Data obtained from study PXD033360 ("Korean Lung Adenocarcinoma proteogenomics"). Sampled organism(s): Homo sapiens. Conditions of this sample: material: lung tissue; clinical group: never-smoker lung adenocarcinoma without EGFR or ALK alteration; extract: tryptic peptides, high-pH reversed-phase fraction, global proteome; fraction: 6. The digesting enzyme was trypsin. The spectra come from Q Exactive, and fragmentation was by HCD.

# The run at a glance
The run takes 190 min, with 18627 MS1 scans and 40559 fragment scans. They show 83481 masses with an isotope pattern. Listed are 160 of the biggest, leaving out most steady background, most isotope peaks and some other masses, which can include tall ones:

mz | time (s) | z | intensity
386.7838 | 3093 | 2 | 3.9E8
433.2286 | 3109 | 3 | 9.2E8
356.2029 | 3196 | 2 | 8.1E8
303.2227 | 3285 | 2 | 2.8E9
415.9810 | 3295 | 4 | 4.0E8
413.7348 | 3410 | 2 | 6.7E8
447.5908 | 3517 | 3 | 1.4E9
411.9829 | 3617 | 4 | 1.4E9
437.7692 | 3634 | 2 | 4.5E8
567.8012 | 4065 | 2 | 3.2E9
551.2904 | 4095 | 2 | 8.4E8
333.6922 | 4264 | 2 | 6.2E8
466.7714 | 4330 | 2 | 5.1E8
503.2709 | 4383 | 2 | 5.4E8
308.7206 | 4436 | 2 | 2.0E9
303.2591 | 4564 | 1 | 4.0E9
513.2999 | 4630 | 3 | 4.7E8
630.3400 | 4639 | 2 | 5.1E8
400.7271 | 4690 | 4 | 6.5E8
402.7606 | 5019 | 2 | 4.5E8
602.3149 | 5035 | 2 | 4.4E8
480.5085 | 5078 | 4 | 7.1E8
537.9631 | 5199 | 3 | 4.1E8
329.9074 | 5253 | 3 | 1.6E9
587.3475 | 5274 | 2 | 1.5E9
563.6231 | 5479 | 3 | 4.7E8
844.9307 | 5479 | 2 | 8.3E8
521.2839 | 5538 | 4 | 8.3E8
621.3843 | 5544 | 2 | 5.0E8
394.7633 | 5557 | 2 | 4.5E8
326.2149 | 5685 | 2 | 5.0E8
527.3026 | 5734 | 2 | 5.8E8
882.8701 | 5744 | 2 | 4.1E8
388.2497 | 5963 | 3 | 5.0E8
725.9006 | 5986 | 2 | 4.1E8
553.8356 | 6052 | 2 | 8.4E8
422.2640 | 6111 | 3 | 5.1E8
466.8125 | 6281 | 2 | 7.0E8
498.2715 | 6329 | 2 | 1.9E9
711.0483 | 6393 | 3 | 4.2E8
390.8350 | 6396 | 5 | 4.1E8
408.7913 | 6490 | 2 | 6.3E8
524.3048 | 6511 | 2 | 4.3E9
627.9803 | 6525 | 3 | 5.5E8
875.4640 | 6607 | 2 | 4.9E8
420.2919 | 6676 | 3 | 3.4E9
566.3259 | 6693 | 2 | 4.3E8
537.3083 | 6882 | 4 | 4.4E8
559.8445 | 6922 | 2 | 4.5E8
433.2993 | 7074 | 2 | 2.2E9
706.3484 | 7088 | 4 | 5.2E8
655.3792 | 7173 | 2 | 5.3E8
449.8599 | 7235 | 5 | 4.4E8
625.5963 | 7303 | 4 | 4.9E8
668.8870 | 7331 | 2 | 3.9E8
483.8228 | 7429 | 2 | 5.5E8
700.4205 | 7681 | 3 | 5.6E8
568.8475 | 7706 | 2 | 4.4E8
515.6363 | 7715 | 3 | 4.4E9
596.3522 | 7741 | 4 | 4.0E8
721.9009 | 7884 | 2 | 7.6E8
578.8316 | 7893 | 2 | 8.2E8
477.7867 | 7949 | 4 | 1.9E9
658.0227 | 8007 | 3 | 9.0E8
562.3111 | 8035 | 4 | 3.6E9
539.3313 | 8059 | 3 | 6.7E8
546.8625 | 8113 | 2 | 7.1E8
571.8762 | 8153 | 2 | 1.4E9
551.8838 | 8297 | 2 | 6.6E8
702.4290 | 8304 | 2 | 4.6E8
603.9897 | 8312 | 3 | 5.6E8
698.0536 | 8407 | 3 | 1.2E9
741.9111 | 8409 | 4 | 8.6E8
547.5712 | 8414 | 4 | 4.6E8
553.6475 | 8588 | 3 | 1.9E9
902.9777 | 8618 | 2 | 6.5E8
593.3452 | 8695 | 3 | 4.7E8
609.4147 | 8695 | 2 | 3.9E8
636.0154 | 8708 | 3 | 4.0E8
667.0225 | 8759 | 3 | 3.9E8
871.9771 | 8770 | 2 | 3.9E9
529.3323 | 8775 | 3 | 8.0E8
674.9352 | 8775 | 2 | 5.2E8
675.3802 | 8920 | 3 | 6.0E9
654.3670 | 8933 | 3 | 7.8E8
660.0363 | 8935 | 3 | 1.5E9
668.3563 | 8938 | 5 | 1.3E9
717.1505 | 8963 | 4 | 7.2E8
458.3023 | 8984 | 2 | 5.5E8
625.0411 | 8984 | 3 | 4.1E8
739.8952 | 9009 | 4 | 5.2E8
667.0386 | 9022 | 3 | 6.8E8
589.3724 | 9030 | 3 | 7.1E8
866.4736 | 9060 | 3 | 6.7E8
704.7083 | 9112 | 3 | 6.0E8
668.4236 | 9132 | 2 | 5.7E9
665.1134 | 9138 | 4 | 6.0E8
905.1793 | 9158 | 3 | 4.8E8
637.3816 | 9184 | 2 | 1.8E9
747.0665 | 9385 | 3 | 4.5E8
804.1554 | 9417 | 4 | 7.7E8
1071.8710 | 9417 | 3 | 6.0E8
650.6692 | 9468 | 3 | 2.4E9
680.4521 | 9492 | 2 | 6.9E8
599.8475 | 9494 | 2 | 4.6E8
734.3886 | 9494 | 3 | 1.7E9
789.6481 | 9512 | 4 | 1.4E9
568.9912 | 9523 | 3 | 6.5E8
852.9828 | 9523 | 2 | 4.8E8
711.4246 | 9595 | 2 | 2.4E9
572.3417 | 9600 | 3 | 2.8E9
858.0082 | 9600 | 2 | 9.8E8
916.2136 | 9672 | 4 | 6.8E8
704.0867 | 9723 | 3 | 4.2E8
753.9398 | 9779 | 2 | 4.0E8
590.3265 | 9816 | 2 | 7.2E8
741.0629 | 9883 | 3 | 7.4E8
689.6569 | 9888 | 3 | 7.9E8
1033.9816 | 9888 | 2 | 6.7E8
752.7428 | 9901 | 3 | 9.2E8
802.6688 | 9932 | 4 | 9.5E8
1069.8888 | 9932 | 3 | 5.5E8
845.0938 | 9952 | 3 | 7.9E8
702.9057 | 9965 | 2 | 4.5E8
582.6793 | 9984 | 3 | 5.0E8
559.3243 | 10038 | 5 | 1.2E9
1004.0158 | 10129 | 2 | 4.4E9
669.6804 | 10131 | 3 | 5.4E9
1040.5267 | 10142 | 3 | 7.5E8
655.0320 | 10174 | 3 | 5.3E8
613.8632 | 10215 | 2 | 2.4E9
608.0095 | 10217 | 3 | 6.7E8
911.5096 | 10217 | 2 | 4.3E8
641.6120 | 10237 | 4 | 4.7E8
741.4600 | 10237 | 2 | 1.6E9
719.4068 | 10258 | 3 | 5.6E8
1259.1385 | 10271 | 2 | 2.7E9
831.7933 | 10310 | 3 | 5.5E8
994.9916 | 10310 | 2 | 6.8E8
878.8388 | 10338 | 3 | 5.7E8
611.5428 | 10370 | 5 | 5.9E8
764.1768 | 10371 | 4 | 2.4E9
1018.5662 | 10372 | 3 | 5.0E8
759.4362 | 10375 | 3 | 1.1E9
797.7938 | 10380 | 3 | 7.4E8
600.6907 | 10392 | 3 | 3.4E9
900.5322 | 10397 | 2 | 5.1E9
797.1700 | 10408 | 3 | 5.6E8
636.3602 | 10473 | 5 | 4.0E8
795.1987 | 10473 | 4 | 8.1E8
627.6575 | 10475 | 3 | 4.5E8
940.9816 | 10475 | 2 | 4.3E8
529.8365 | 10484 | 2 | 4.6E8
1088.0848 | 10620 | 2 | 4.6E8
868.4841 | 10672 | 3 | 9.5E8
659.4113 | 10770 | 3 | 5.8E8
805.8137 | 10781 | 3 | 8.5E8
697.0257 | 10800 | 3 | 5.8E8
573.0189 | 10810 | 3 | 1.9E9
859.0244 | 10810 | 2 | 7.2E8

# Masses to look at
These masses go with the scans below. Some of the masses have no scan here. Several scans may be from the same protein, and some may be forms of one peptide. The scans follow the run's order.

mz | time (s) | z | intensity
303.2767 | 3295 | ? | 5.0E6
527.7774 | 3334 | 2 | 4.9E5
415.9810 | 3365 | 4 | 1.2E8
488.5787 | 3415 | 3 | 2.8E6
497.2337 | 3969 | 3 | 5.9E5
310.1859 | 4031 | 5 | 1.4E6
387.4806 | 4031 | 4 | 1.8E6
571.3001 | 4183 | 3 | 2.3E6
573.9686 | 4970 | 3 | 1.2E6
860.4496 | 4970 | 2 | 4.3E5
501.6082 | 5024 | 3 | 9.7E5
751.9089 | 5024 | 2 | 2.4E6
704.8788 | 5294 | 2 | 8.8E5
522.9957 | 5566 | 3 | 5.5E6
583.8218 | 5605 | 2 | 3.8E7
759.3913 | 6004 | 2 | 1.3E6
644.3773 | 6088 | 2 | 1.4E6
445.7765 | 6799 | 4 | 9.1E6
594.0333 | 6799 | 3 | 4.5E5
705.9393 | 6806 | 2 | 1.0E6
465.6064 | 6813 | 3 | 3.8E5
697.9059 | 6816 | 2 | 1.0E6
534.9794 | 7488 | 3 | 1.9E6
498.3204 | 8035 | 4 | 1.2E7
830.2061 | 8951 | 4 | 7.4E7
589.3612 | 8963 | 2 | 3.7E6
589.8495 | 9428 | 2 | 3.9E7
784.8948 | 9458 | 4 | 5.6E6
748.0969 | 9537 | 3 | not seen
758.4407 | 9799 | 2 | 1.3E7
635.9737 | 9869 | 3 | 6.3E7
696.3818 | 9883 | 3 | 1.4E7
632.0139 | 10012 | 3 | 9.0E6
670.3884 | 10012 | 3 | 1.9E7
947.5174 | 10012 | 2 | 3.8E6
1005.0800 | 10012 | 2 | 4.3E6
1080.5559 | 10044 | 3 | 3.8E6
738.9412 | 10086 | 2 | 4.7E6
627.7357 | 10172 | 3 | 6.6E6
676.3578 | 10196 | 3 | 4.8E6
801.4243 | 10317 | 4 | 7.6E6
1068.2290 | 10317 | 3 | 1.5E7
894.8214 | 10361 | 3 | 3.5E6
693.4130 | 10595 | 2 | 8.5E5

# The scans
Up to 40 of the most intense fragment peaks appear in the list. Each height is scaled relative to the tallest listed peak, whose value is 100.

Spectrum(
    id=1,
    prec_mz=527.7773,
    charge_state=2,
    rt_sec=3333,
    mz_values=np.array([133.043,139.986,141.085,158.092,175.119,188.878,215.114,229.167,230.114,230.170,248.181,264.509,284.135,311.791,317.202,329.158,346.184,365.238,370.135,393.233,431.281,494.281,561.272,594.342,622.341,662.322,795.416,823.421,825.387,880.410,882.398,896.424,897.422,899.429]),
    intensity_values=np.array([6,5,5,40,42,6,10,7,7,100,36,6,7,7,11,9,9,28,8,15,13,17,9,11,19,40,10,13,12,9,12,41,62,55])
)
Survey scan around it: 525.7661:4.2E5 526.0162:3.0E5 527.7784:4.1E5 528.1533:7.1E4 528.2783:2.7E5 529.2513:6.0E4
Proposed peptide: [+229.1629]-YTQSNGR
Probability: 0.99
Protein: Proteasome subunit alpha type-7 (PSMA7, O14818) (or a close relative)
Peak identities:
mz,ion
158.09,y1-NH3
175.12,y1
215.11,y2-NH3
230.17,cleaved tag
329.16,y3-NH3
346.18,y3
365.24,a1
393.23,b1
494.28,b2
561.27,y5
594.34,a3
622.34,b3
662.32,y6
795.42,a5
823.42,b5

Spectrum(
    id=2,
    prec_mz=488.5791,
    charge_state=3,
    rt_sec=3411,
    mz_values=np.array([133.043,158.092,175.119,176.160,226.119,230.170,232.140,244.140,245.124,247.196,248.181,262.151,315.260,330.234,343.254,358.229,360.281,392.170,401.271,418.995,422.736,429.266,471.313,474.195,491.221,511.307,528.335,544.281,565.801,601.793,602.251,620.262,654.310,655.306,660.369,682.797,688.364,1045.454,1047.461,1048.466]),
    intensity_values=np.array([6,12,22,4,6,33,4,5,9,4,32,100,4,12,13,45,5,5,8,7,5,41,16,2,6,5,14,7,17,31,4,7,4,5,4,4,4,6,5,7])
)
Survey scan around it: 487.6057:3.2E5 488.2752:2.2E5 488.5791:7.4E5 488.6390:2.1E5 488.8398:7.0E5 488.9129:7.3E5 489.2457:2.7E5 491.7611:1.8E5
Proposed peptide: [+229.1629]-LQGC[+57.0215]RENDSR
Probability: 0.99
Protein: Polypeptide N-acetylgalactosaminyltransferase 2 (GALNT2, Q10471)
Peak identities:
mz,ion
133.04,immonium C(cam)
158.09,y1-NH3
175.12,y1
230.17,cleaved tag
244.14,y2-H2O
245.12,y2-NH3
262.15,y2
315.26,a1
343.25,b1
422.74,b5++
471.31,b2
474.20,y4-NH3
491.22,y4
511.31,b3-NH3
528.34,b3
544.28,b7++
601.79,b8++
602.25,y5-H2O
620.26,y5
660.37,a4
688.36,b4

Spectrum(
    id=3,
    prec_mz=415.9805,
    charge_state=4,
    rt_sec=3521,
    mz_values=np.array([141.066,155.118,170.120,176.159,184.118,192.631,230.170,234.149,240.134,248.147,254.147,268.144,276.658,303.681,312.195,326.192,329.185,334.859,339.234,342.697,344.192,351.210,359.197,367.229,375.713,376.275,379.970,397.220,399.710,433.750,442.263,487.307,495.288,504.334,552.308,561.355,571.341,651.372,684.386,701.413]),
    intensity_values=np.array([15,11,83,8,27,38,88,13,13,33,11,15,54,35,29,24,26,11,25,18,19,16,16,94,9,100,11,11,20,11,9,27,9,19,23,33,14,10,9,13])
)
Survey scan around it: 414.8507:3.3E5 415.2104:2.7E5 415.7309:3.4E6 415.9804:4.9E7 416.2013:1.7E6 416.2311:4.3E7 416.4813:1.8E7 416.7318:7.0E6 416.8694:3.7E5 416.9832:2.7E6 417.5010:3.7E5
Proposed peptide: no confident match

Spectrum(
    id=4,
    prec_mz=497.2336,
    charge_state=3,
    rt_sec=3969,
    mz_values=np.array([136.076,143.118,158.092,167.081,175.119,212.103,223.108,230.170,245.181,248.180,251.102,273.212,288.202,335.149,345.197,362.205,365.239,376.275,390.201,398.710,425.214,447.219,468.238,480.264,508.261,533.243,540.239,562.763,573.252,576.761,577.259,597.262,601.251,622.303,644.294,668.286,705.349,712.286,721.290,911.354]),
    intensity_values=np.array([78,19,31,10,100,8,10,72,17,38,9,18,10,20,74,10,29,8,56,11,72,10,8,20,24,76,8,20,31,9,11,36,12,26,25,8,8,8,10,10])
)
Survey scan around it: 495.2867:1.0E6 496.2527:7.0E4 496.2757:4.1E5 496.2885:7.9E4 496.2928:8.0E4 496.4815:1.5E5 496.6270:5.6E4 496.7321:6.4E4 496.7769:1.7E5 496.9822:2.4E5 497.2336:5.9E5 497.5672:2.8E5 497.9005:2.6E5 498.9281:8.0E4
Proposed peptide: [+229.1629]-DYNRDGDSYR
Probability: 0.99
Protein: F-actin-capping protein subunit beta (CAPZB, P47756)
Peak identities:
mz,ion
136.08,immonium Y
158.09,y1-NH3
175.12,y1
223.11,int. SY-CO
230.17,cleaved tag
251.10,int. SY
345.20,b1
425.21,y3
447.22,b5++
480.26,a2
508.26,b2
533.24,b7++
540.24,y4
573.25,y9++
576.76,b8++
577.26,b8++ isotope
597.26,y5
622.30,b3
712.29,y6

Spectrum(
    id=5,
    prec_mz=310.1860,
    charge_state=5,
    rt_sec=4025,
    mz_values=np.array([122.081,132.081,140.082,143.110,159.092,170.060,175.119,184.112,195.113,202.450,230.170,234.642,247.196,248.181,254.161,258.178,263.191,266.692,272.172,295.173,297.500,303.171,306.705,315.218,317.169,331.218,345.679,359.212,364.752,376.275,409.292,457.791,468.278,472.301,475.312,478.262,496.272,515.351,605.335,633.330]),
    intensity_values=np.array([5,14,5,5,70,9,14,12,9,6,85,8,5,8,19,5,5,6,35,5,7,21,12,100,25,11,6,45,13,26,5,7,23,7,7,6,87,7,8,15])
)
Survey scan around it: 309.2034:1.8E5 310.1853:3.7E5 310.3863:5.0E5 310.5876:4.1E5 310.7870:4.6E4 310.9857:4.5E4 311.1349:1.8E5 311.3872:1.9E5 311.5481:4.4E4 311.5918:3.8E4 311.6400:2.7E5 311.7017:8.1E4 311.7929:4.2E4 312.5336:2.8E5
Proposed peptide: [+229.1629]-EHHWVPRK[+229.1629]
Probability: 0.99
Protein: Eukaryotic translation initiation factor 4 gamma 2 (EIF4G2, P78344)
Peak identities:
mz,ion
159.09,immonium W
230.17,cleaved tag
254.16,int. PR
258.18,y2-NH3++
266.69,y2++
306.71,y3-NH3++
315.22,y3++
317.17,b3++
331.22,a1
359.21,b1
364.75,y4++
376.28,y1
457.79,y5++
468.28,a2
478.26,b2-H2O
496.27,b2
515.35,y2-NH3
605.34,a3
633.33,b3

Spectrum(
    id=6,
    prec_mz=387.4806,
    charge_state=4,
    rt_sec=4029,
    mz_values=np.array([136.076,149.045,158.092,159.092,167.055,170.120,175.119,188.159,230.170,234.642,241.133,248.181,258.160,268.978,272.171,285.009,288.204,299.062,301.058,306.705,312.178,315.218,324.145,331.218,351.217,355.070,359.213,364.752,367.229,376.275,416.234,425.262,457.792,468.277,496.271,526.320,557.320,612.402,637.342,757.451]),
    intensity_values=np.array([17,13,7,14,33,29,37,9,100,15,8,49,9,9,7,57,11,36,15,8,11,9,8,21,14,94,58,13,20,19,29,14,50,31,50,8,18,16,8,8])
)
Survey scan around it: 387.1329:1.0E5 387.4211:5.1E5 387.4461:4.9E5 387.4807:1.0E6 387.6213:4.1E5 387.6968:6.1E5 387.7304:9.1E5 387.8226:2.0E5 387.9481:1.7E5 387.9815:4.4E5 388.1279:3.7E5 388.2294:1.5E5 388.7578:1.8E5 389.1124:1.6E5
Same neutral mass as scan 5, at another charge and at about the same time. The peaks in common include scan 5's b1, b2, y1, y3++, y4++ and y5++.
Proposed peptide: [+229.1629]-EHHWVPRK[+229.1629]
Probability: 0.99
Protein: Eukaryotic translation initiation factor 4 gamma 2 (EIF4G2, P78344)
Peak identities:
mz,ion
159.09,immonium W
230.17,cleaved tag
306.71,y3-NH3++
315.22,y3++
331.22,a1
351.22,y6+++
359.21,b1
364.75,y4++
376.28,y1
457.79,y5++
468.28,a2
496.27,b2
526.32,y6++
612.40,y3-NH3

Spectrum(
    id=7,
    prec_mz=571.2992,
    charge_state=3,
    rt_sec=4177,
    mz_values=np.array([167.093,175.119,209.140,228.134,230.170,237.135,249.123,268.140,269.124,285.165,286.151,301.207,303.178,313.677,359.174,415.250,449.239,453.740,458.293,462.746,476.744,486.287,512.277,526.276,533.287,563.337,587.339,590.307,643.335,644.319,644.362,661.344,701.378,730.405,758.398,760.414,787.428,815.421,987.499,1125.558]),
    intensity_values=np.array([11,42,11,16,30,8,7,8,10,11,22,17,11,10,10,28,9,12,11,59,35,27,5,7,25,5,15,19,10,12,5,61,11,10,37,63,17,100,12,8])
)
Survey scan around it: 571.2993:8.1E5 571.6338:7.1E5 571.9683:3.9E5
Proposed peptide: [+229.1629]-ANATGGGGHVQMVQR
Probability: 0.99
Protein: Polyunsaturated fatty acid 5-lipoxygenase (ALOX5, P09917)
Peak identities:
mz,ion
175.12,y1
209.14,int. HV-CO
228.13,int. VQ
230.17,cleaved tag
237.14,int. HV
285.17,y2-H2O
286.15,y2-NH3
301.21,b1
303.18,y2
359.17,int. VQM
415.25,b2
449.24,y7++
458.29,a3
476.74,b9++
486.29,b3
526.28,b10++
533.29,y4
587.34,b4
590.31,b11++
644.32,y5-NH3
644.36,b5
661.34,y5
701.38,b6
730.41,a7
758.40,b7
760.41,y6
787.43,a8
815.42,b8
1125.56,y11

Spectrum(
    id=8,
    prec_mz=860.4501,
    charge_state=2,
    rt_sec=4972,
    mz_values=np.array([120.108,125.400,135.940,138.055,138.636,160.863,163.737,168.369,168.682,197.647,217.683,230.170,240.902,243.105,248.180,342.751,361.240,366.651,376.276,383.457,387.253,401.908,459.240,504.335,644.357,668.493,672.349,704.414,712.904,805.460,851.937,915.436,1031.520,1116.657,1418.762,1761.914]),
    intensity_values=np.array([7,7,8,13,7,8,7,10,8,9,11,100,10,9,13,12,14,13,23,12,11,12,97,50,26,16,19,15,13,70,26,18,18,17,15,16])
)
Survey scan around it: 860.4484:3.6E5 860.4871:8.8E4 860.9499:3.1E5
Proposed peptide: [+229.1629]-NDNVQDTAEQK[+229.1629]
Probability: 0.99
Protein: Tumor necrosis factor receptor superfamily member 6 (FAS, P25445)
Peak identities:
mz,ion
230.17,cleaved tag
376.28,y1
459.24,b2
504.34,y2
644.36,a4
672.35,b4
704.41,y4
805.46,y5
851.94,parent-NH3++
915.44,b6
1031.52,y7-NH3

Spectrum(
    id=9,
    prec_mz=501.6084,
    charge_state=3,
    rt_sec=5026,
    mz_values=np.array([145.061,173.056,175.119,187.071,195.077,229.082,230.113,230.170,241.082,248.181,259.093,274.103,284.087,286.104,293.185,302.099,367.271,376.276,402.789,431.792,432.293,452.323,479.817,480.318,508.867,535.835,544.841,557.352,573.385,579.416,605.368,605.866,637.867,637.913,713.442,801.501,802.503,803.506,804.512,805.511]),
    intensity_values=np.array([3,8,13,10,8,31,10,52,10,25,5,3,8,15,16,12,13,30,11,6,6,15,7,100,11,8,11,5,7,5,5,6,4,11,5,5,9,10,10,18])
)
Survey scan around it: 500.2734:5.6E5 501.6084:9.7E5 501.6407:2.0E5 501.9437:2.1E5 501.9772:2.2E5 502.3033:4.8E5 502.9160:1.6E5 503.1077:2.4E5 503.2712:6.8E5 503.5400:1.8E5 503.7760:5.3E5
Proposed peptide: [+42.0106]-ADGEEPEK[+229.1629]K[+229.1629]
Probability: 0.99
Protein: NEDD8-activating enzyme E1 catalytic subunit (UBA3, Q8TBC4)
Peak identities:
mz,ion
145.06,int. DG-CO
173.06,int. DG
187.07,int. GE
229.08,b2
230.17,cleaved tag
241.08,int. EE-H2O
259.09,int. EE
284.09,int. DGE-H2O
286.10,b3
302.10,int. DGE
367.27,y2++
376.28,y1
431.79,y3++
432.29,y3++ isotope
480.32,y4++
535.84,y5-H2O++
544.84,y5++
637.87,y7++

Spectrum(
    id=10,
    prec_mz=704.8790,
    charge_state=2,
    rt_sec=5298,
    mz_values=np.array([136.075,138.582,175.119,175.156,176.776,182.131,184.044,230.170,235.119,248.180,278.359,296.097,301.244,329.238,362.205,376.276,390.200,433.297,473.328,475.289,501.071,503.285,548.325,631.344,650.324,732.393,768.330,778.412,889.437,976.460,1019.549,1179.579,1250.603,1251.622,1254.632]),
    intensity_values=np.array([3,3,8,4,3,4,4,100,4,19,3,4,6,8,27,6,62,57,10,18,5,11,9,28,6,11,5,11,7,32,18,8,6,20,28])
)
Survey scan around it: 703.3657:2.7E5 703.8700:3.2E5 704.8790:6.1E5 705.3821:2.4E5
Proposed peptide: [+229.1629]-C[+57.0215]IQTEDGK[+229.1629]
Probability: 0.99
Protein: Nuclear body protein SP140-like protein (SP140L, Q9H930) (or a close relative)
Peak identities:
mz,ion
230.17,cleaved tag
362.21,a1
376.28,y1
390.20,b1
433.30,y2
475.29,a2
503.29,b2
548.33,y3
631.34,b3
732.39,b4
778.41,y5
976.46,b6
1019.55,y7

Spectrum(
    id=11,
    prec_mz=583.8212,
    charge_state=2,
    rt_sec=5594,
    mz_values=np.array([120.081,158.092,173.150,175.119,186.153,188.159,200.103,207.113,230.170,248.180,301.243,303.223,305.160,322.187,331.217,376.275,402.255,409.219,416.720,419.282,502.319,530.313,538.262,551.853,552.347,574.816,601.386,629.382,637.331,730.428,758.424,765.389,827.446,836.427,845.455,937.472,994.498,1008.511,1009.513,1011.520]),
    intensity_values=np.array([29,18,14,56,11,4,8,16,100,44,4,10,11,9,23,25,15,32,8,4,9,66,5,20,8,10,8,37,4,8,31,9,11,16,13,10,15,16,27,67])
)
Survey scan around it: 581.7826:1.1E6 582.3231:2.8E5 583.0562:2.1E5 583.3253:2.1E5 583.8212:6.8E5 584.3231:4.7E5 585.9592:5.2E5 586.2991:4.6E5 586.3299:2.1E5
Proposed peptide: [+229.1629]-TALENSFR
Probability: 0.30
Other contenders: [+229.1629]-TALENFSR 0.20
Peak identities (first sequence):
mz,ion
120.08,immonium F
158.09,y1-NH3
175.12,y1
230.17,cleaved tag
303.22,a1
305.16,y2-NH3
322.19,y2
331.22,b1
402.26,b2
409.22,y3
574.82,parent-H2O++
730.43,a5
758.42,b5
765.39,y6
827.45,b6-H2O
836.43,y7
845.46,b6

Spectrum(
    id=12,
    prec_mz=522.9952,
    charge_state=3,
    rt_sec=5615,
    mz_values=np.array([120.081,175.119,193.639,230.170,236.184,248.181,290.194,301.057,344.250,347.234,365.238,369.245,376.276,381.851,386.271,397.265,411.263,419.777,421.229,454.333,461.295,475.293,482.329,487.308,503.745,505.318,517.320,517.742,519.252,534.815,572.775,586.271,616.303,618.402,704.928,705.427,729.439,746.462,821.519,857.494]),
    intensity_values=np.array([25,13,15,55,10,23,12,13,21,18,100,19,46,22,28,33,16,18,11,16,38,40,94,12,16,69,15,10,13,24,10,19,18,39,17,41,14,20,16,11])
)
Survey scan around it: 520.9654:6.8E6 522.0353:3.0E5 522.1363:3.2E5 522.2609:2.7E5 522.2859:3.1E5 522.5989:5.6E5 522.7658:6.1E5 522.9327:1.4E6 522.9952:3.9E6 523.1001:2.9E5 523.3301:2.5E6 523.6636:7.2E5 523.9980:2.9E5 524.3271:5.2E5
Proposed peptide: [+229.1629]-RLPPQQIEK[+229.1629]
Probability: 0.99
Protein: F-actin-capping protein subunit beta (CAPZB, P47756)
Peak identities:
mz,ion
193.64,b1++
230.17,cleaved tag
290.19,b3-NH3++
347.23,b4++
376.28,y1
386.27,b1
411.26,b5++
475.29,b6++
482.33,b2-NH3
487.31,y2-H2O
505.32,y2
517.32,parent-NH3+++
534.82,y7++
618.40,y3
729.44,y4-NH3
746.46,y4
821.52,b5
857.49,y5-NH3

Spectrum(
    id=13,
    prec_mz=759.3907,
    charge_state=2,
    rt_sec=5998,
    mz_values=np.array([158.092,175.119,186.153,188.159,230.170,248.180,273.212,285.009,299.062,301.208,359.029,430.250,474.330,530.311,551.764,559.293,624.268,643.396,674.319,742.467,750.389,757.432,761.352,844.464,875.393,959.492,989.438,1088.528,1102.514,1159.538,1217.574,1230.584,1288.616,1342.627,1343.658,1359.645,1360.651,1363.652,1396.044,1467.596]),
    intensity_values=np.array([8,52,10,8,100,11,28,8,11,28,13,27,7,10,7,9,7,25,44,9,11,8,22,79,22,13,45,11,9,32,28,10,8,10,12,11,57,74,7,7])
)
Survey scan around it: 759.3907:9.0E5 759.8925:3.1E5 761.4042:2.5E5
Proposed peptide: [+229.1629]-AEEDSGGNLGALR
Probability: 0.99
Protein: RasGAP-activating-like protein 1 (RASAL1, O95294)
Peak identities:
mz,ion
158.09,y1-NH3
175.12,y1
230.17,cleaved tag
273.21,a1
301.21,b1
430.25,b2
559.29,b3
674.32,b4
750.39,parent-H2O++
757.43,y8
761.35,b5
844.46,y9
875.39,b7
959.49,y10
989.44,b8
1088.53,y11
1102.51,b9
1159.54,b10
1217.57,y12
1230.58,b11
1343.66,b12

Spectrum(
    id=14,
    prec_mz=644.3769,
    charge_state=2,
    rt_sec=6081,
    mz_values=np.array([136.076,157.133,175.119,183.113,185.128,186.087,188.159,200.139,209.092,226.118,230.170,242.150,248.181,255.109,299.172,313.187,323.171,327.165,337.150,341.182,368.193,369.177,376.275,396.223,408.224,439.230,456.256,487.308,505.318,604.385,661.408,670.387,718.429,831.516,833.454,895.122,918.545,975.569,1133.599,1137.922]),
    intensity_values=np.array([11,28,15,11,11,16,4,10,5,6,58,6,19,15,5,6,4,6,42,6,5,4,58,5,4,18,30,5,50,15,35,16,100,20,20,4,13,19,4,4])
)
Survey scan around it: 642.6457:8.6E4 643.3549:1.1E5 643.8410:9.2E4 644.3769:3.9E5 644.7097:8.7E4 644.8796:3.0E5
Proposed peptide: ALQGSLGGVEK[+229.1629]
Probability: 0.99
Protein: E3 ubiquitin-protein ligase BRE1B (RNF40, O75150)
Peak identities:
mz,ion
157.13,a2
185.13,b2
186.09,int. QG
230.17,cleaved tag
242.15,int. LQ
299.17,int. LQG
313.19,b3
376.28,y1
439.23,b5-H2O
487.31,y2-H2O
505.32,y2
604.39,y3
661.41,y4
718.43,y5
831.52,y6
918.55,y7
975.57,y8

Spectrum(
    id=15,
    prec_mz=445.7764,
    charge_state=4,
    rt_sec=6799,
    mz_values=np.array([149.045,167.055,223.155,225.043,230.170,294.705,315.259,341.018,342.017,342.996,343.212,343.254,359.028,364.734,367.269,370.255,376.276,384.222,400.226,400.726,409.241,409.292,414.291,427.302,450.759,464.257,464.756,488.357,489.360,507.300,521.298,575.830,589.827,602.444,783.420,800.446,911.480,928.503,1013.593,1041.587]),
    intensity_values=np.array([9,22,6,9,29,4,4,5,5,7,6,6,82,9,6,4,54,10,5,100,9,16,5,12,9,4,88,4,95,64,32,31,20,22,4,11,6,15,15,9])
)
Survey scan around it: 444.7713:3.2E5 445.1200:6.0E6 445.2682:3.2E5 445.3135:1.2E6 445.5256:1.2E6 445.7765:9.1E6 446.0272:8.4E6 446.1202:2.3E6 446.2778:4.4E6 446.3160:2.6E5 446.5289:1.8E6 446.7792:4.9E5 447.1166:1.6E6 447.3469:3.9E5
Proposed peptide: [+229.1629]-LARDDQIHILK[+229.1629]
Probability: 0.99
Protein: Polyunsaturated fatty acid 5-lipoxygenase (ALOX5, P09917)
Peak identities:
mz,ion
230.17,cleaved tag
315.26,a1
343.21,b4++
343.25,b1
370.26,y4++
376.28,y1
400.73,b5++
414.29,b2
464.76,b6++
489.36,y2
521.30,b7++
589.83,b8++
602.44,y3
783.42,b5-NH3
800.45,b5
911.48,b6-NH3
928.50,b6
1013.59,a7
1041.59,b7

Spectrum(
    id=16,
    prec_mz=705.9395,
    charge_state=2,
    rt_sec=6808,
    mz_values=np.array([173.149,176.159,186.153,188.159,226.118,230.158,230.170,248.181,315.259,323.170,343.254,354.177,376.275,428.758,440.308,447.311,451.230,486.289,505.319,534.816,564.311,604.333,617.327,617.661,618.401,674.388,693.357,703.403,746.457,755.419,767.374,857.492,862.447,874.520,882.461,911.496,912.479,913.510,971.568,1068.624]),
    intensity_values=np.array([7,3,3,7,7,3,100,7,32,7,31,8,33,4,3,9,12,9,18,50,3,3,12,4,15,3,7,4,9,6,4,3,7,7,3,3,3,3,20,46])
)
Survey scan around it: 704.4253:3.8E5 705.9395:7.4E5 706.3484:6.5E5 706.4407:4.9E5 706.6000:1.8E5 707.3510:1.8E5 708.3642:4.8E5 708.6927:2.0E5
Compared with scan 12, the neutral mass is about 156.10 Da lighter. Shared peaks include that scan's y1, y2, y3, y4 and y7++.
Proposed peptide: [+229.1629]-LPPQQIEK[+229.1629]
Probability: 0.99
Protein: F-actin-capping protein subunit beta (CAPZB, P47756)
Peak identities:
mz,ion
226.12,int. PQ
230.17,cleaved tag
315.26,a1
323.17,int. PPQ
343.25,b1
354.18,int. PQQ
376.28,y1
428.76,y5-H2O++
440.31,b2
451.23,int. PPQQ
486.29,y6++
505.32,y2
534.82,y7++
564.31,int. PPQQI
618.40,y3
693.36,int. PPQQIE
746.46,y4
857.49,y5-NH3
874.52,y5
971.57,y6
1068.62,y7

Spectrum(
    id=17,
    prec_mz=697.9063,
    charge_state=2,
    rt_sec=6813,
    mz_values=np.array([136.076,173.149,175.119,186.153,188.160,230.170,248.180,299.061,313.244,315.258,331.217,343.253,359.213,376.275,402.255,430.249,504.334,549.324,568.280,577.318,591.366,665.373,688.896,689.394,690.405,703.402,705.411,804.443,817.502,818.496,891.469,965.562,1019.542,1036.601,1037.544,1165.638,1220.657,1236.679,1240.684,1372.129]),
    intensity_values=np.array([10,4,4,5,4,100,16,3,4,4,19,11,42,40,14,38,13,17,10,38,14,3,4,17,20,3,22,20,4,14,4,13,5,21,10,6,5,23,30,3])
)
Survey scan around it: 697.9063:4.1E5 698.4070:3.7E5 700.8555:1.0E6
Proposed peptide: [+229.1629]-EAFLNSQK[+229.1629]
Probability: 0.99
Protein: Chromobox protein homolog 3 (CBX3, Q13185)
Peak identities:
mz,ion
230.17,cleaved tag
331.22,a1
359.21,b1
376.28,y1
402.26,a2
430.25,b2
504.33,y2
549.32,a3
577.32,b3
591.37,y3
688.90,parent-H2O++
689.39,parent-NH3++
690.41,b4
705.41,y4
804.44,b5
818.50,y5
891.47,b6
965.56,y6
1019.54,b7
1036.60,y7

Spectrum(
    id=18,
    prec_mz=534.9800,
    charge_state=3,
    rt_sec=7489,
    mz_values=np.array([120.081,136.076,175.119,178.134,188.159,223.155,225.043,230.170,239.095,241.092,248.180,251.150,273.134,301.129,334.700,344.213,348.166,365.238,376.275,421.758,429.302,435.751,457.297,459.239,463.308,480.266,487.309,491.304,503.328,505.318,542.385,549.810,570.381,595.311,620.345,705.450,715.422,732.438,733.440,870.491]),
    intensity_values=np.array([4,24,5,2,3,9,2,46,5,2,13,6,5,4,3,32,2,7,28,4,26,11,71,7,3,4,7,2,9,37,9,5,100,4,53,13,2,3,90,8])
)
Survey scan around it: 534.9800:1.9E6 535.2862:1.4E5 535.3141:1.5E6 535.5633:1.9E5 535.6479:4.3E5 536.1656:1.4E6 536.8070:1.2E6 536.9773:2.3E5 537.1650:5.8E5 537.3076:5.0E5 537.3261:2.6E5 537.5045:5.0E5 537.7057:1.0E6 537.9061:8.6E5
Proposed peptide: [+229.1629]-NILYHLDEK[+229.1629]
Probability: 0.99
Protein: Inactive N-acetylated-alpha-linked acidic dipeptidase-like protein 2 (NAALADL2, Q58DX5)
Peak identities:
mz,ion
136.08,immonium Y
223.16,int. HL-CO
230.17,cleaved tag
251.15,int. HL
273.13,int. YH-CO
301.13,int. YH
344.21,b1
376.28,y1
429.30,a2
435.75,b5++
457.30,b2
487.31,y2-H2O
505.32,y2
542.39,a3
549.81,b7++
570.38,b3
620.35,y3
705.45,a4
715.42,y4-H2O
733.44,b4

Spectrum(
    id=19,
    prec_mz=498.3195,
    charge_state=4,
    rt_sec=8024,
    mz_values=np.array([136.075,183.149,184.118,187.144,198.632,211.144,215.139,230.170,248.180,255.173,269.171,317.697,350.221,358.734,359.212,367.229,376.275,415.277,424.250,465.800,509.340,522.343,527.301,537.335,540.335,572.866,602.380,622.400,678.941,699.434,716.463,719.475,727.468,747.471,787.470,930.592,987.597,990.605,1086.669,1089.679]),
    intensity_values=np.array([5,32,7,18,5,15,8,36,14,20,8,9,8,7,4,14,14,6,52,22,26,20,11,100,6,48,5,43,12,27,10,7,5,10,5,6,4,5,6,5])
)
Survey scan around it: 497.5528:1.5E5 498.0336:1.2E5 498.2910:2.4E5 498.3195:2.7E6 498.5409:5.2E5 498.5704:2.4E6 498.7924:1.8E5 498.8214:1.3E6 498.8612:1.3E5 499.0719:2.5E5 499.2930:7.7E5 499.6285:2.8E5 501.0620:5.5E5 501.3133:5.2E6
Proposed peptide: [+229.1629]-HGLPLVTLTLPSRK[+229.1629]
Probability: 0.99
Protein: Calcium uniporter regulatory subunit MCUb, mitochondrial (MCUB, Q9NWR8)
Peak identities:
mz,ion
183.15,int. LP-CO
184.12,b1++
187.14,int. TL-CO
211.14,int. LP
215.14,int. TL
230.17,cleaved tag
269.17,b3++
317.70,b4++
350.22,y4-NH3++
358.73,y4++
367.23,b1
376.28,y1
415.28,y5++
424.25,b2
465.80,y6++
509.34,a3
522.34,y7++
537.34,b3
572.87,y8++
602.38,y3-NH3
622.40,y9++
678.94,y10++
699.43,y4-NH3
716.46,y4
719.48,a5
727.47,y11++
747.47,b5
930.59,y6

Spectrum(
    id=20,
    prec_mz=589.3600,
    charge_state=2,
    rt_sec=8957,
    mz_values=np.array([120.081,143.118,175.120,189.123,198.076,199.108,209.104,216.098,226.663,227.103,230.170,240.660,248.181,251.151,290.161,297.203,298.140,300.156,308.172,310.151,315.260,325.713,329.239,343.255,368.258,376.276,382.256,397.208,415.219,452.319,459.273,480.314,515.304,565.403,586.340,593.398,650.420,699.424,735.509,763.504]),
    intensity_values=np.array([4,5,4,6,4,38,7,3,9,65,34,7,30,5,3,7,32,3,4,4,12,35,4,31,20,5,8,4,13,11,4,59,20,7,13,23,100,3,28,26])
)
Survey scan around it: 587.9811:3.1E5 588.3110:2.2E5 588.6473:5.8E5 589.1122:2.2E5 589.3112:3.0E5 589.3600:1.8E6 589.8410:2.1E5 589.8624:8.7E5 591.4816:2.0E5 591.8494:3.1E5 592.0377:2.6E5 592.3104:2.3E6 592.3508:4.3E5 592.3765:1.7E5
Proposed peptide: [+229.1629]-LHLGIPEAV
Probability: 0.99
Protein: Prefoldin subunit 3 (VBP1, P61758)
Peak identities:
mz,ion
189.12,y2
199.11,int. PE-CO
227.10,int. PE
230.17,cleaved tag
251.15,int. HL
298.14,int. PEA
300.16,y3-H2O
308.17,int. HLG
315.26,a1
325.71,b4++
343.26,b1
382.26,b5++
397.21,y4-H2O
415.22,y4
452.32,a2
480.31,b2
565.40,a3
593.40,b3
650.42,b4
735.51,a5
763.50,b5

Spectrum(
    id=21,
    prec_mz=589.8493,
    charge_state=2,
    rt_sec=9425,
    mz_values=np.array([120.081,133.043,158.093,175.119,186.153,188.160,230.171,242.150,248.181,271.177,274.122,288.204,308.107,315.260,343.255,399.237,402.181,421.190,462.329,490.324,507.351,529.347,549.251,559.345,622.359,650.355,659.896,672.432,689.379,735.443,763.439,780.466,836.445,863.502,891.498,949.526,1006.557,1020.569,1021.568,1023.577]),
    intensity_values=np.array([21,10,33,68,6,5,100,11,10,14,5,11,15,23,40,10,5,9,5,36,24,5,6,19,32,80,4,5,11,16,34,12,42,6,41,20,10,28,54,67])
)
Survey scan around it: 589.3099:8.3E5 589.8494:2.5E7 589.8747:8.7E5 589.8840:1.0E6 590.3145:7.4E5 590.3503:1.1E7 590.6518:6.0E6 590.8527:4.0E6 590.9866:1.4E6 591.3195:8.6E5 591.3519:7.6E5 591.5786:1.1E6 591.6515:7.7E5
Proposed peptide: [+229.1629]-LFC[+57.0215]LQLR
Probability: 0.99
Protein: Myeloid cell nuclear differentiation antigen (MNDA, P41218)
Peak identities:
mz,ion
120.08,immonium F
133.04,immonium C(cam)
158.09,y1-NH3
175.12,y1
230.17,cleaved tag
242.15,int. LQ
271.18,y2-NH3
274.12,int. C[+57.0215]L
288.20,y2
308.11,int. FC[+57.0215]
315.26,a1
343.26,b1
399.24,y3-NH3
402.18,int. C[+57.0215]LQ
421.19,int. FC[+57.0215]L
462.33,a2
490.32,b2
529.35,y4
549.25,int. FC[+57.0215]LQ
622.36,a3
650.36,b3
689.38,y5
735.44,a4
763.44,b4
836.45,y6
863.50,a5
891.50,b5

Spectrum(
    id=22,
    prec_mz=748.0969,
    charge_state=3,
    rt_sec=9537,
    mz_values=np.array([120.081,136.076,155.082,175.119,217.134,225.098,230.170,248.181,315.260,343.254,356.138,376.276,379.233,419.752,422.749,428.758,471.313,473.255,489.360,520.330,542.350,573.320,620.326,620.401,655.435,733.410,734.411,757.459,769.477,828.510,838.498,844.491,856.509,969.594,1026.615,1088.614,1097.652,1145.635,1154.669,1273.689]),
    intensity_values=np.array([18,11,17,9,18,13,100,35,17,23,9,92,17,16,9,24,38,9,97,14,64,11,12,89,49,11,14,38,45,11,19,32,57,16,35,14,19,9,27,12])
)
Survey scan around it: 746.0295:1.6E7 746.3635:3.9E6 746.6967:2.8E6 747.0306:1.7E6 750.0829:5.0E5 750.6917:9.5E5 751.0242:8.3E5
Proposed peptide: [+229.1629]-IQALNSLGAGPFSHMIK[+229.1629]
Probability: 0.99
Protein: Fibronectin type-III domain-containing protein 3A (FNDC3A, Q9Y2H6)
Peak identities:
mz,ion
120.08,immonium F
155.08,int. GP
225.10,int. SH
230.17,cleaved tag
315.26,a1
343.25,b1
356.14,int. SHM
376.28,y1
379.23,y4++
422.75,y5++
471.31,b2
489.36,y2
542.35,b3
573.32,y8++
620.40,y3
655.44,b4
757.46,y4
769.48,b5
828.51,a6
838.50,b6-H2O
844.49,y5
856.51,b6
969.59,b7
1026.62,b8
1088.61,y7
1097.65,b9
1145.64,y8
1154.67,b10
1273.69,y10

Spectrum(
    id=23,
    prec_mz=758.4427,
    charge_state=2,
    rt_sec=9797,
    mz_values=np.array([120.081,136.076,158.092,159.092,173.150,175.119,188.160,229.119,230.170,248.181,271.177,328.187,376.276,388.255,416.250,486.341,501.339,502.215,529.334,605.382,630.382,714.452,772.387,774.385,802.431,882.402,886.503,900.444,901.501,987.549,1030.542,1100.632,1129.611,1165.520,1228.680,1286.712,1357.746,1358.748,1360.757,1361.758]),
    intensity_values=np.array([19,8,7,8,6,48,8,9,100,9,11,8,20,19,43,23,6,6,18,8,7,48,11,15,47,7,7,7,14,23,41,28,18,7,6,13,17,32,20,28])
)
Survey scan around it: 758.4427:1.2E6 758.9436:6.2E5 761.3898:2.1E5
Proposed peptide: [+229.1629]-WITGDVEVVLR
Probability: 0.99
Protein: Polyunsaturated fatty acid 5-lipoxygenase (ALOX5, P09917)
Peak identities:
mz,ion
158.09,y1-NH3
159.09,immonium W
175.12,y1
229.12,int. VE
230.17,cleaved tag
271.18,y2-NH3
328.19,int. VEV
388.26,a1
416.25,b1
486.34,y4
501.34,a2
529.33,b2
630.38,b3
714.45,y6
802.43,b5
886.50,y8
901.50,b6
987.55,y9
1030.54,b7
1100.63,y10
1129.61,b8
1228.68,b9

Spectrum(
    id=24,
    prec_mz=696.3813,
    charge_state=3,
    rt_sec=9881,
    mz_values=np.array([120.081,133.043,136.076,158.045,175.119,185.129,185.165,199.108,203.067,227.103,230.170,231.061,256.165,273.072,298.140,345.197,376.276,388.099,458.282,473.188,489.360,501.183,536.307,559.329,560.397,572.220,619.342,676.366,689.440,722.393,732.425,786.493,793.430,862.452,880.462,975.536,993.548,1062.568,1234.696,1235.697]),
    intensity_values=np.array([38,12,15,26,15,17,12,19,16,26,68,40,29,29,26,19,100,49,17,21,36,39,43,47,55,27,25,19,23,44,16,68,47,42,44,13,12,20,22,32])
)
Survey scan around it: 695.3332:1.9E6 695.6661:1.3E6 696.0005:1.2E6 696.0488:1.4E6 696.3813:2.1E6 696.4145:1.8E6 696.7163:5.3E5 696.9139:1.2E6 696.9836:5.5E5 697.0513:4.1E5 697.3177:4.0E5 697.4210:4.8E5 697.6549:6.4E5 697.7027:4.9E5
Proposed peptide: [+229.1629]-DLTYASLC[+57.0215]FPEAIK[+229.1629] with an M+1 precursor
Probability: 0.99
Protein: Polyunsaturated fatty acid 5-lipoxygenase (ALOX5, P09917)
Peak identities:
mz,ion
120.08,immonium F
133.04,immonium C(cam)
136.08,immonium Y
185.13,int. AI
199.11,int. PE-CO
227.10,int. PE
230.17,cleaved tag
298.14,int. PEA
345.20,b1
376.28,y1
458.28,b2
489.36,y2
559.33,b3
560.40,y3
689.44,y4
722.39,b4
786.49,y5
793.43,b5
862.45,b6-H2O
880.46,b6
975.54,b7-H2O
993.55,b7

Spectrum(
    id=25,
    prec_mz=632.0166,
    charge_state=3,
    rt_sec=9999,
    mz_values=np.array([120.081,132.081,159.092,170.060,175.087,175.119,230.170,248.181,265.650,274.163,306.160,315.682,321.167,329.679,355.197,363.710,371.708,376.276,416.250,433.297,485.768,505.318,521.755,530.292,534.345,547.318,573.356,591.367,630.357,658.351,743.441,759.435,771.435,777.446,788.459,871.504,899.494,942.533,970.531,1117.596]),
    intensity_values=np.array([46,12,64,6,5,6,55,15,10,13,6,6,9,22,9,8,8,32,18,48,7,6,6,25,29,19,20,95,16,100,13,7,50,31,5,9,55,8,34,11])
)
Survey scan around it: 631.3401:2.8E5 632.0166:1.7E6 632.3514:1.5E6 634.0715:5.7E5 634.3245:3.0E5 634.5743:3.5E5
Proposed peptide: [+229.1629]-WNQLQAFWGTGK[+229.1629]
Probability: 0.99
Protein: Nucleoporin p54 (NUP54, Q7Z3B4)
Peak identities:
mz,ion
120.08,immonium F
159.09,immonium W
230.17,cleaved tag
376.28,y1
416.25,b1
433.30,y2
530.29,b2
534.35,y3
573.36,y4-H2O
591.37,y4
630.36,a3
658.35,b3
743.44,a4
759.44,y5-H2O
771.44,b4
777.45,y5
871.50,a5
899.49,b5
942.53,a6
970.53,b6
1117.60,b7

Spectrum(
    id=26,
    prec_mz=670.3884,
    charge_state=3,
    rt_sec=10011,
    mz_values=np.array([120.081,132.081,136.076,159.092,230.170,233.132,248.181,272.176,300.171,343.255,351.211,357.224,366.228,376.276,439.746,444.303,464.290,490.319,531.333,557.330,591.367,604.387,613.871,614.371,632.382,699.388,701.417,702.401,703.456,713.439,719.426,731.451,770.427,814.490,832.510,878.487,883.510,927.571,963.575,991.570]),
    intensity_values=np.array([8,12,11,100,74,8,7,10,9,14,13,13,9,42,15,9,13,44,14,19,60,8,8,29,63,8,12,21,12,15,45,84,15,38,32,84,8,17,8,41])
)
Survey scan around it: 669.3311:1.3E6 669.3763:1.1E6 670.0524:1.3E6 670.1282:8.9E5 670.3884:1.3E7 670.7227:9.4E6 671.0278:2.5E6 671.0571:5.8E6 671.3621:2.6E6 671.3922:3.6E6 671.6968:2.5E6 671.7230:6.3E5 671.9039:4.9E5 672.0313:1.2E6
Proposed peptide: [+229.1629]-LTSTVM[+15.9949]LWLQTNK[+229.1629]
Probability: 0.99
Protein: F-actin-capping protein subunit beta (CAPZB, P47756)
Peak identities:
mz,ion
159.09,immonium W
230.17,cleaved tag
272.18,int. LW-CO
300.17,int. LW
343.26,b1
351.21,y4-H2O++
376.28,y1
444.30,b2
490.32,y2
531.33,b3
557.33,y7-H2O++
591.37,y3
604.39,a4
614.37,b4-H2O
632.38,b4
701.42,y4-H2O
702.40,y4-NH3
703.46,a5
713.44,b5-H2O
719.43,y4
731.45,b5
814.49,b6-CH4SO
832.51,y5
878.49,b6
927.57,b7-CH4SO
963.58,a7
991.57,b7

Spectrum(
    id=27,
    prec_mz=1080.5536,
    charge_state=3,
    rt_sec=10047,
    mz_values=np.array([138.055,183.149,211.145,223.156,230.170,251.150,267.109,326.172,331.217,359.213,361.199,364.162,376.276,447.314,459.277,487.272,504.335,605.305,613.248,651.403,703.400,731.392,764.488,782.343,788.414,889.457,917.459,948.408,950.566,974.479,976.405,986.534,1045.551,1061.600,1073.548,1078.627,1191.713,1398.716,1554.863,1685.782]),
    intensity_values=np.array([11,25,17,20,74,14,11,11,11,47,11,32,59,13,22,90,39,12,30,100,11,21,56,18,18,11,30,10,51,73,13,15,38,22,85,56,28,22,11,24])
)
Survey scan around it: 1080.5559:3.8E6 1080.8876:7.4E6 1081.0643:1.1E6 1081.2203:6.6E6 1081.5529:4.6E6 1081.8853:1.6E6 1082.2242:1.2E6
Proposed peptide: [+229.1629]-EQPFGEGVPLDGDDPEHIQWIFQK[+229.1629]
Probability: 0.99
Protein: NEDD8-activating enzyme E1 catalytic subunit (UBA3, Q8TBC4)
Peak identities:
mz,ion
183.15,int. PL-CO
211.15,int. PL
223.16,int. HI-CO
230.17,cleaved tag
251.15,int. HI
267.11,int. EH
326.17,int. PLD
331.22,a1
359.21,b1
364.16,int. PEH
376.28,y1
459.28,a2
487.27,b2
504.34,y2
605.31,int. PEHIQ
613.25,int. PLDGDD
651.40,y3
703.40,a4
731.39,b4
764.49,y4
788.41,b5
889.46,a6
917.46,b6
950.57,y5
974.48,b7
1045.55,a8
1061.60,y6-NH3
1073.55,b8
1078.63,y6
1191.71,y7
1398.72,b11
1554.86,y10
1685.78,b14

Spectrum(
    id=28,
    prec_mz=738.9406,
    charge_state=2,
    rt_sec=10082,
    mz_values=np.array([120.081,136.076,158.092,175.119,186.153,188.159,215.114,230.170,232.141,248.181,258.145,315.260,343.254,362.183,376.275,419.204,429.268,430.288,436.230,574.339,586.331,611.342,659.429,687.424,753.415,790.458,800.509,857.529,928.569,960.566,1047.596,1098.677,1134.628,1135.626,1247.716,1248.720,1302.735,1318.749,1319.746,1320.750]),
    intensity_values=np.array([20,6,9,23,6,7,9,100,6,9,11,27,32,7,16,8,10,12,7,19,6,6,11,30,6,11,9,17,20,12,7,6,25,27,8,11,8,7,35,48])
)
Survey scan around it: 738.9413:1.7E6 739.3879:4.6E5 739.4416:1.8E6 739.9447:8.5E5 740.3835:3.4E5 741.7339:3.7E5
Proposed peptide: [+229.1629]-LSSGILGAIGFGR
Probability: 0.99
Protein: Ectopic P granules protein 5 homolog (EPG5, Q9HCE0)
Peak identities:
mz,ion
120.08,immonium F
158.09,y1-NH3
175.12,y1
215.11,y2-NH3
230.17,cleaved tag
232.14,y2
258.15,int. SGI
315.26,a1
343.25,b1
362.18,y3-NH3
419.20,y4-NH3
430.29,b2
436.23,y4
574.34,b4
659.43,a5
687.42,b5
790.46,y8
800.51,b6
857.53,b7
928.57,b8
960.57,y10
1047.60,y11
1098.68,b10
1134.63,y12
1135.63,y12 isotope

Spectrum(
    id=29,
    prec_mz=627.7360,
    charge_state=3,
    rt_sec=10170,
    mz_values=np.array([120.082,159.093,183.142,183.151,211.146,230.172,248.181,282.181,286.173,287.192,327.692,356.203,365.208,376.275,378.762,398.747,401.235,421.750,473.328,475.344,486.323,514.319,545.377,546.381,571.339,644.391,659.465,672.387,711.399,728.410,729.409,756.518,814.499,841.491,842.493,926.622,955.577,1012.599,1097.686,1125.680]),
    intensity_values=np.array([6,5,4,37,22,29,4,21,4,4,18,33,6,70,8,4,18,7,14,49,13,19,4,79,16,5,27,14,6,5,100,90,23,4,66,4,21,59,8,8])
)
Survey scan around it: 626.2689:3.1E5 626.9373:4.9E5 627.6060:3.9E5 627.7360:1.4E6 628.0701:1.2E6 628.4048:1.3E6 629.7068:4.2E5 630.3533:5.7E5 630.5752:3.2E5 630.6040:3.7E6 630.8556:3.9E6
Proposed peptide: [+229.1629]-GNIGTGLLGLPLAVK[+229.1629]
Probability: 0.99
Protein: Proton-coupled amino acid transporter 1 (SLC36A1, Q7Z2H8)
Peak identities:
mz,ion
183.15,int. LP-CO
211.15,int. LP
230.17,cleaved tag
282.18,int. PLA
287.19,b1
376.28,y1
378.76,y5++
401.24,b2
475.34,y2
486.32,a3
514.32,b3
546.38,y3
571.34,b4
644.39,a5
659.47,y4
672.39,b5
711.40,b6-H2O
729.41,b6
756.52,y5
814.50,a7
842.49,b7
926.62,y7
955.58,b8
1012.60,b9
1097.69,a10
1125.68,b10

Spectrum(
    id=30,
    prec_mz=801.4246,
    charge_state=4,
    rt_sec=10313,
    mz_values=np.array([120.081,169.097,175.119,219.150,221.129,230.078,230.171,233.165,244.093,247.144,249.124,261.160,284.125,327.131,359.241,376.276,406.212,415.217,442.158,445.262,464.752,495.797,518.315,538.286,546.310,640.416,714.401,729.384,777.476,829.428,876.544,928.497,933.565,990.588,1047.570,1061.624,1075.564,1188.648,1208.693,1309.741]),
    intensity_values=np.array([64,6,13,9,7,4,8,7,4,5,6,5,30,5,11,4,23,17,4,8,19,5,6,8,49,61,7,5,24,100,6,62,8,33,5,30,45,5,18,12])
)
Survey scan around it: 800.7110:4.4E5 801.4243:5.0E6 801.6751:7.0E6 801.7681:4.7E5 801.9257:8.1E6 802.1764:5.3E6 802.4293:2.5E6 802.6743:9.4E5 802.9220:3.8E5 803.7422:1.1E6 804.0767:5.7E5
Proposed peptide: [+229.1629]-TNTPADVFIVFTDNETFAGGVHPAIALR
Probability: 0.99
Protein: RNA-binding protein RO60 (RO60, P10155)
Peak identities:
mz,ion
120.08,immonium F
169.10,int. PA
175.12,y1
219.15,int. VF-CO
221.13,int. FT-CO
230.08,int. DN
230.17,cleaved tag
233.17,int. FI-CO
244.09,int. NE
247.14,int. VF
249.12,int. FT
261.16,int. FI
284.13,int. PAD
359.24,y3
445.26,b2
495.80,y10++
518.32,a3
546.31,b3
640.42,y6
714.40,b5
777.48,y7
829.43,b6
876.54,y8
928.50,b7
933.57,y9
990.59,y10
1047.57,a8
1061.62,y11
1075.56,b8
1188.65,b9
1208.69,y12
1309.74,y13

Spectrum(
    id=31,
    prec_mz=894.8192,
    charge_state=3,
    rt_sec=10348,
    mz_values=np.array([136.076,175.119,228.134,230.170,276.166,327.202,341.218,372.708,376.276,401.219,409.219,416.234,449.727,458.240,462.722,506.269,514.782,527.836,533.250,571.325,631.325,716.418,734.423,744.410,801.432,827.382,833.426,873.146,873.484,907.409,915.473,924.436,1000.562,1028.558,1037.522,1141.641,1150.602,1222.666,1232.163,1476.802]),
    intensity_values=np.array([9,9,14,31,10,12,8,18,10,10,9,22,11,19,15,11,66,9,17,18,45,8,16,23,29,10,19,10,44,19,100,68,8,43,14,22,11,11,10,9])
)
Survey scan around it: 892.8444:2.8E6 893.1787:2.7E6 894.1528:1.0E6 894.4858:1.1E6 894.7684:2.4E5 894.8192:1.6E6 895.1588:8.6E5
Proposed peptide: [+229.1629]-ADTNLGNILLNVLIPPNM[+15.9949]PC[+57.0215]TR with an M+1 precursor
Probability: 0.70
Other contenders: [+229.1629]-ADTNLGNILLNVLIPP[+15.9949]NMPC[+57.0215]TR with an M+1 precursor 0.10; [+229.1629]-ADTNLGNILLNVLIP[+15.9949]PNMPC[+57.0215]TR with an M+1 precursor 0.10
Protein: Nuclear pore complex protein Nup50 (NUP50, Q9UKX7)
Peak identities (first sequence):
mz,ion
175.12,y1
230.17,cleaved tag
276.17,y2
327.20,int. LNV
341.22,int. NIL
416.23,b2
533.25,y4
631.33,b4
716.42,a5
744.41,b5
801.43,b6
827.38,y7-CH4SO
873.15,parent-CH4SO+++
873.48,parent-CH4SO+++ isotope
915.47,b7
924.44,y8-CH4SO
1000.56,a8
1028.56,b8
1037.52,y9-CH4SO
1141.64,b9
1150.60,y10-CH4SO
1476.80,y13-CH4SO

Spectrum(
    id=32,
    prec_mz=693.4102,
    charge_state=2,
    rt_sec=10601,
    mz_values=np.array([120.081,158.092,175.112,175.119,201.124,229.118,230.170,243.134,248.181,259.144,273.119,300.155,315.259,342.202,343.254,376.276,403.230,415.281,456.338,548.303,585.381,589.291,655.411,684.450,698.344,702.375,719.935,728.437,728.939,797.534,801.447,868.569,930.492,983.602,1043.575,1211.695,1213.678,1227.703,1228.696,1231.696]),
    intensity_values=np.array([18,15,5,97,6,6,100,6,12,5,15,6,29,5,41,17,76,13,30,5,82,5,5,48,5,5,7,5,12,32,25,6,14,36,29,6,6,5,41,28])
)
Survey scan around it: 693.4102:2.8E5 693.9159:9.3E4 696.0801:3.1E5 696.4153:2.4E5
Proposed peptide: [+229.1629]-LLEVLADLDR
Probability: 0.90
Protein: RasGAP-activating-like protein 1 (RASAL1, O95294)
Peak identities:
mz,ion
158.09,y1-NH3
175.12,y1
201.12,int. EV-CO
229.12,int. EV
230.17,cleaved tag
243.13,int. LE
273.12,y2-NH3
300.16,int. LAD
315.26,a1
342.20,int. LEV
343.25,b1
403.23,y3
456.34,b2
585.38,b3
589.29,y5
684.45,b4
702.38,y6
797.53,b5
801.45,y7
868.57,b6
930.49,y8
983.60,b7
1043.58,y9

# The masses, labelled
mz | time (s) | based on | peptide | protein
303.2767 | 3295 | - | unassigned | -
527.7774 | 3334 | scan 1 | [+229.1629]-YTQSNGR | PSMA7 (or a close relative)
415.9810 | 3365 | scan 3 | unassigned | -
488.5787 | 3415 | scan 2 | [+229.1629]-LQGC[+57.0215]RENDSR | GALNT2
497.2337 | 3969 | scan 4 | [+229.1629]-DYNRDGDSYR | CAPZB
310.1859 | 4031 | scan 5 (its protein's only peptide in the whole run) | [+229.1629]-EHHWVPRK[+229.1629] | EIF4G2 (rests on one peptide)
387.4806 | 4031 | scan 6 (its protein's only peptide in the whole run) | [+229.1629]-EHHWVPRK[+229.1629] | EIF4G2 (rests on one peptide)
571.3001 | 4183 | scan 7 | [+229.1629]-ANATGGGGHVQMVQR | ALOX5
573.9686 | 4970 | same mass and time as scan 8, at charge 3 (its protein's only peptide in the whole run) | [+229.1629]-NDNVQDTAEQK[+229.1629] | FAS (rests on one peptide)
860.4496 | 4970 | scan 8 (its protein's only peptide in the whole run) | [+229.1629]-NDNVQDTAEQK[+229.1629] | FAS (rests on one peptide)
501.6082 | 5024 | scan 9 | [+42.0106]-ADGEEPEK[+229.1629]K[+229.1629] | UBA3
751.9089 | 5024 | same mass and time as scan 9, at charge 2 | [+42.0106]-ADGEEPEK[+229.1629]K[+229.1629] | UBA3
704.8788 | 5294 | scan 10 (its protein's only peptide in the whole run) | [+229.1629]-C[+57.0215]IQTEDGK[+229.1629] | SP140L (or a close relative) (rests on one peptide)
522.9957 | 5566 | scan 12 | [+229.1629]-RLPPQQIEK[+229.1629] | CAPZB
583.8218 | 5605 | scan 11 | [+229.1629]-TALENSFR (only a guess) | -
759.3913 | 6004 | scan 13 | [+229.1629]-AEEDSGGNLGALR | RASAL1
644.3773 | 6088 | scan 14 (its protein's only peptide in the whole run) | ALQGSLGGVEK[+229.1629] | RNF40 (rests on one peptide)
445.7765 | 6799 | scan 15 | [+229.1629]-LARDDQIHILK[+229.1629] | ALOX5
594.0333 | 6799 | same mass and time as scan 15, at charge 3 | [+229.1629]-LARDDQIHILK[+229.1629] | ALOX5
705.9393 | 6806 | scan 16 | [+229.1629]-LPPQQIEK[+229.1629] | CAPZB
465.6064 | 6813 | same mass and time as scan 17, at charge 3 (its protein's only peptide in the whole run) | [+229.1629]-EAFLNSQK[+229.1629] | CBX3 (rests on one peptide)
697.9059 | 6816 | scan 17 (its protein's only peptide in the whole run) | [+229.1629]-EAFLNSQK[+229.1629] | CBX3 (rests on one peptide)
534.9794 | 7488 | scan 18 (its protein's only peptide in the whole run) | [+229.1629]-NILYHLDEK[+229.1629] | NAALADL2 (rests on one peptide)
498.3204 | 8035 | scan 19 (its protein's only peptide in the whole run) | [+229.1629]-HGLPLVTLTLPSRK[+229.1629] | MCUB (rests on one peptide)
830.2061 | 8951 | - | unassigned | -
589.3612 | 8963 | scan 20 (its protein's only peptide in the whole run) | [+229.1629]-LHLGIPEAV | VBP1 (rests on one peptide)
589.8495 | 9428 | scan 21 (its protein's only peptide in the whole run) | [+229.1629]-LFC[+57.0215]LQLR | MNDA (rests on one peptide)
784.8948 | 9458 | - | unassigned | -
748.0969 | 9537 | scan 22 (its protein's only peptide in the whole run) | [+229.1629]-IQALNSLGAGPFSHMIK[+229.1629] | FNDC3A (rests on one peptide)
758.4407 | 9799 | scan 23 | [+229.1629]-WITGDVEVVLR | ALOX5
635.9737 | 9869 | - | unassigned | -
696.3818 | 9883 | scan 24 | [+229.1629]-DLTYASLC[+57.0215]FPEAIK[+229.1629] with an M+1 precursor | ALOX5
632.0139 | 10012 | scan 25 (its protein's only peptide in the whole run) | [+229.1629]-WNQLQAFWGTGK[+229.1629] | NUP54 (rests on one peptide)
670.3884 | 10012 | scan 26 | [+229.1629]-LTSTVM[+15.9949]LWLQTNK[+229.1629] | CAPZB
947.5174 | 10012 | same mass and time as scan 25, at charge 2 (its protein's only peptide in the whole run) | [+229.1629]-WNQLQAFWGTGK[+229.1629] | NUP54 (rests on one peptide)
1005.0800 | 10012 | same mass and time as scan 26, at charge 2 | [+229.1629]-LTSTVM[+15.9949]LWLQTNK[+229.1629] | CAPZB
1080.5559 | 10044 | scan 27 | [+229.1629]-EQPFGEGVPLDGDDPEHIQWIFQK[+229.1629] | UBA3
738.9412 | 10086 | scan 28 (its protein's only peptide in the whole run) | [+229.1629]-LSSGILGAIGFGR | EPG5 (rests on one peptide)
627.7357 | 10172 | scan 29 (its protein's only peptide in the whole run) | [+229.1629]-GNIGTGLLGLPLAVK[+229.1629] | SLC36A1 (rests on one peptide)
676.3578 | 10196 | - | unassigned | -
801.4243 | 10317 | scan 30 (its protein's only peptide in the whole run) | [+229.1629]-TNTPADVFIVFTDNETFAGGVHPAIALR | RO60 (rests on one peptide)
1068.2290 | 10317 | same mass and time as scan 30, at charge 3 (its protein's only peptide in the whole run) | [+229.1629]-TNTPADVFIVFTDNETFAGGVHPAIALR | RO60 (rests on one peptide)
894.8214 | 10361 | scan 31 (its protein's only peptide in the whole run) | [+229.1629]-ADTNLGNILLNVLIPPNM[+15.9949]PC[+57.0215]TR with an M+1 precursor (site uncertain) | NUP50 (rests on one peptide)
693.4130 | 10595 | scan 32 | [+229.1629]-LLEVLADLDR | RASAL1

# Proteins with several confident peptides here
- Scans 4, 12, 16 and 26: 4 peptides of F-actin-capping protein subunit beta (CAPZB, P47756). These scans cover residues 15-23, 63-72 and 169-181 of its 272 residues.
- Scans 7, 15, 23 and 24: 4 peptides of Polyunsaturated fatty acid 5-lipoxygenase (ALOX5, P09917). These scans cover residues 103-113, 119-129, 425-439 and 443-456 of its 674 residues.
- Scans 9 and 27: 2 peptides of NEDD8-activating enzyme E1 catalytic subunit (UBA3, Q8TBC4). These scans cover residues 2-10 and 261-284 of its 463 residues.
- Scans 13 and 32: 2 peptides of RasGAP-activating-like protein 1 (RASAL1, O95294). These scans cover residues 239-251 and 775-784 of its 804 residues.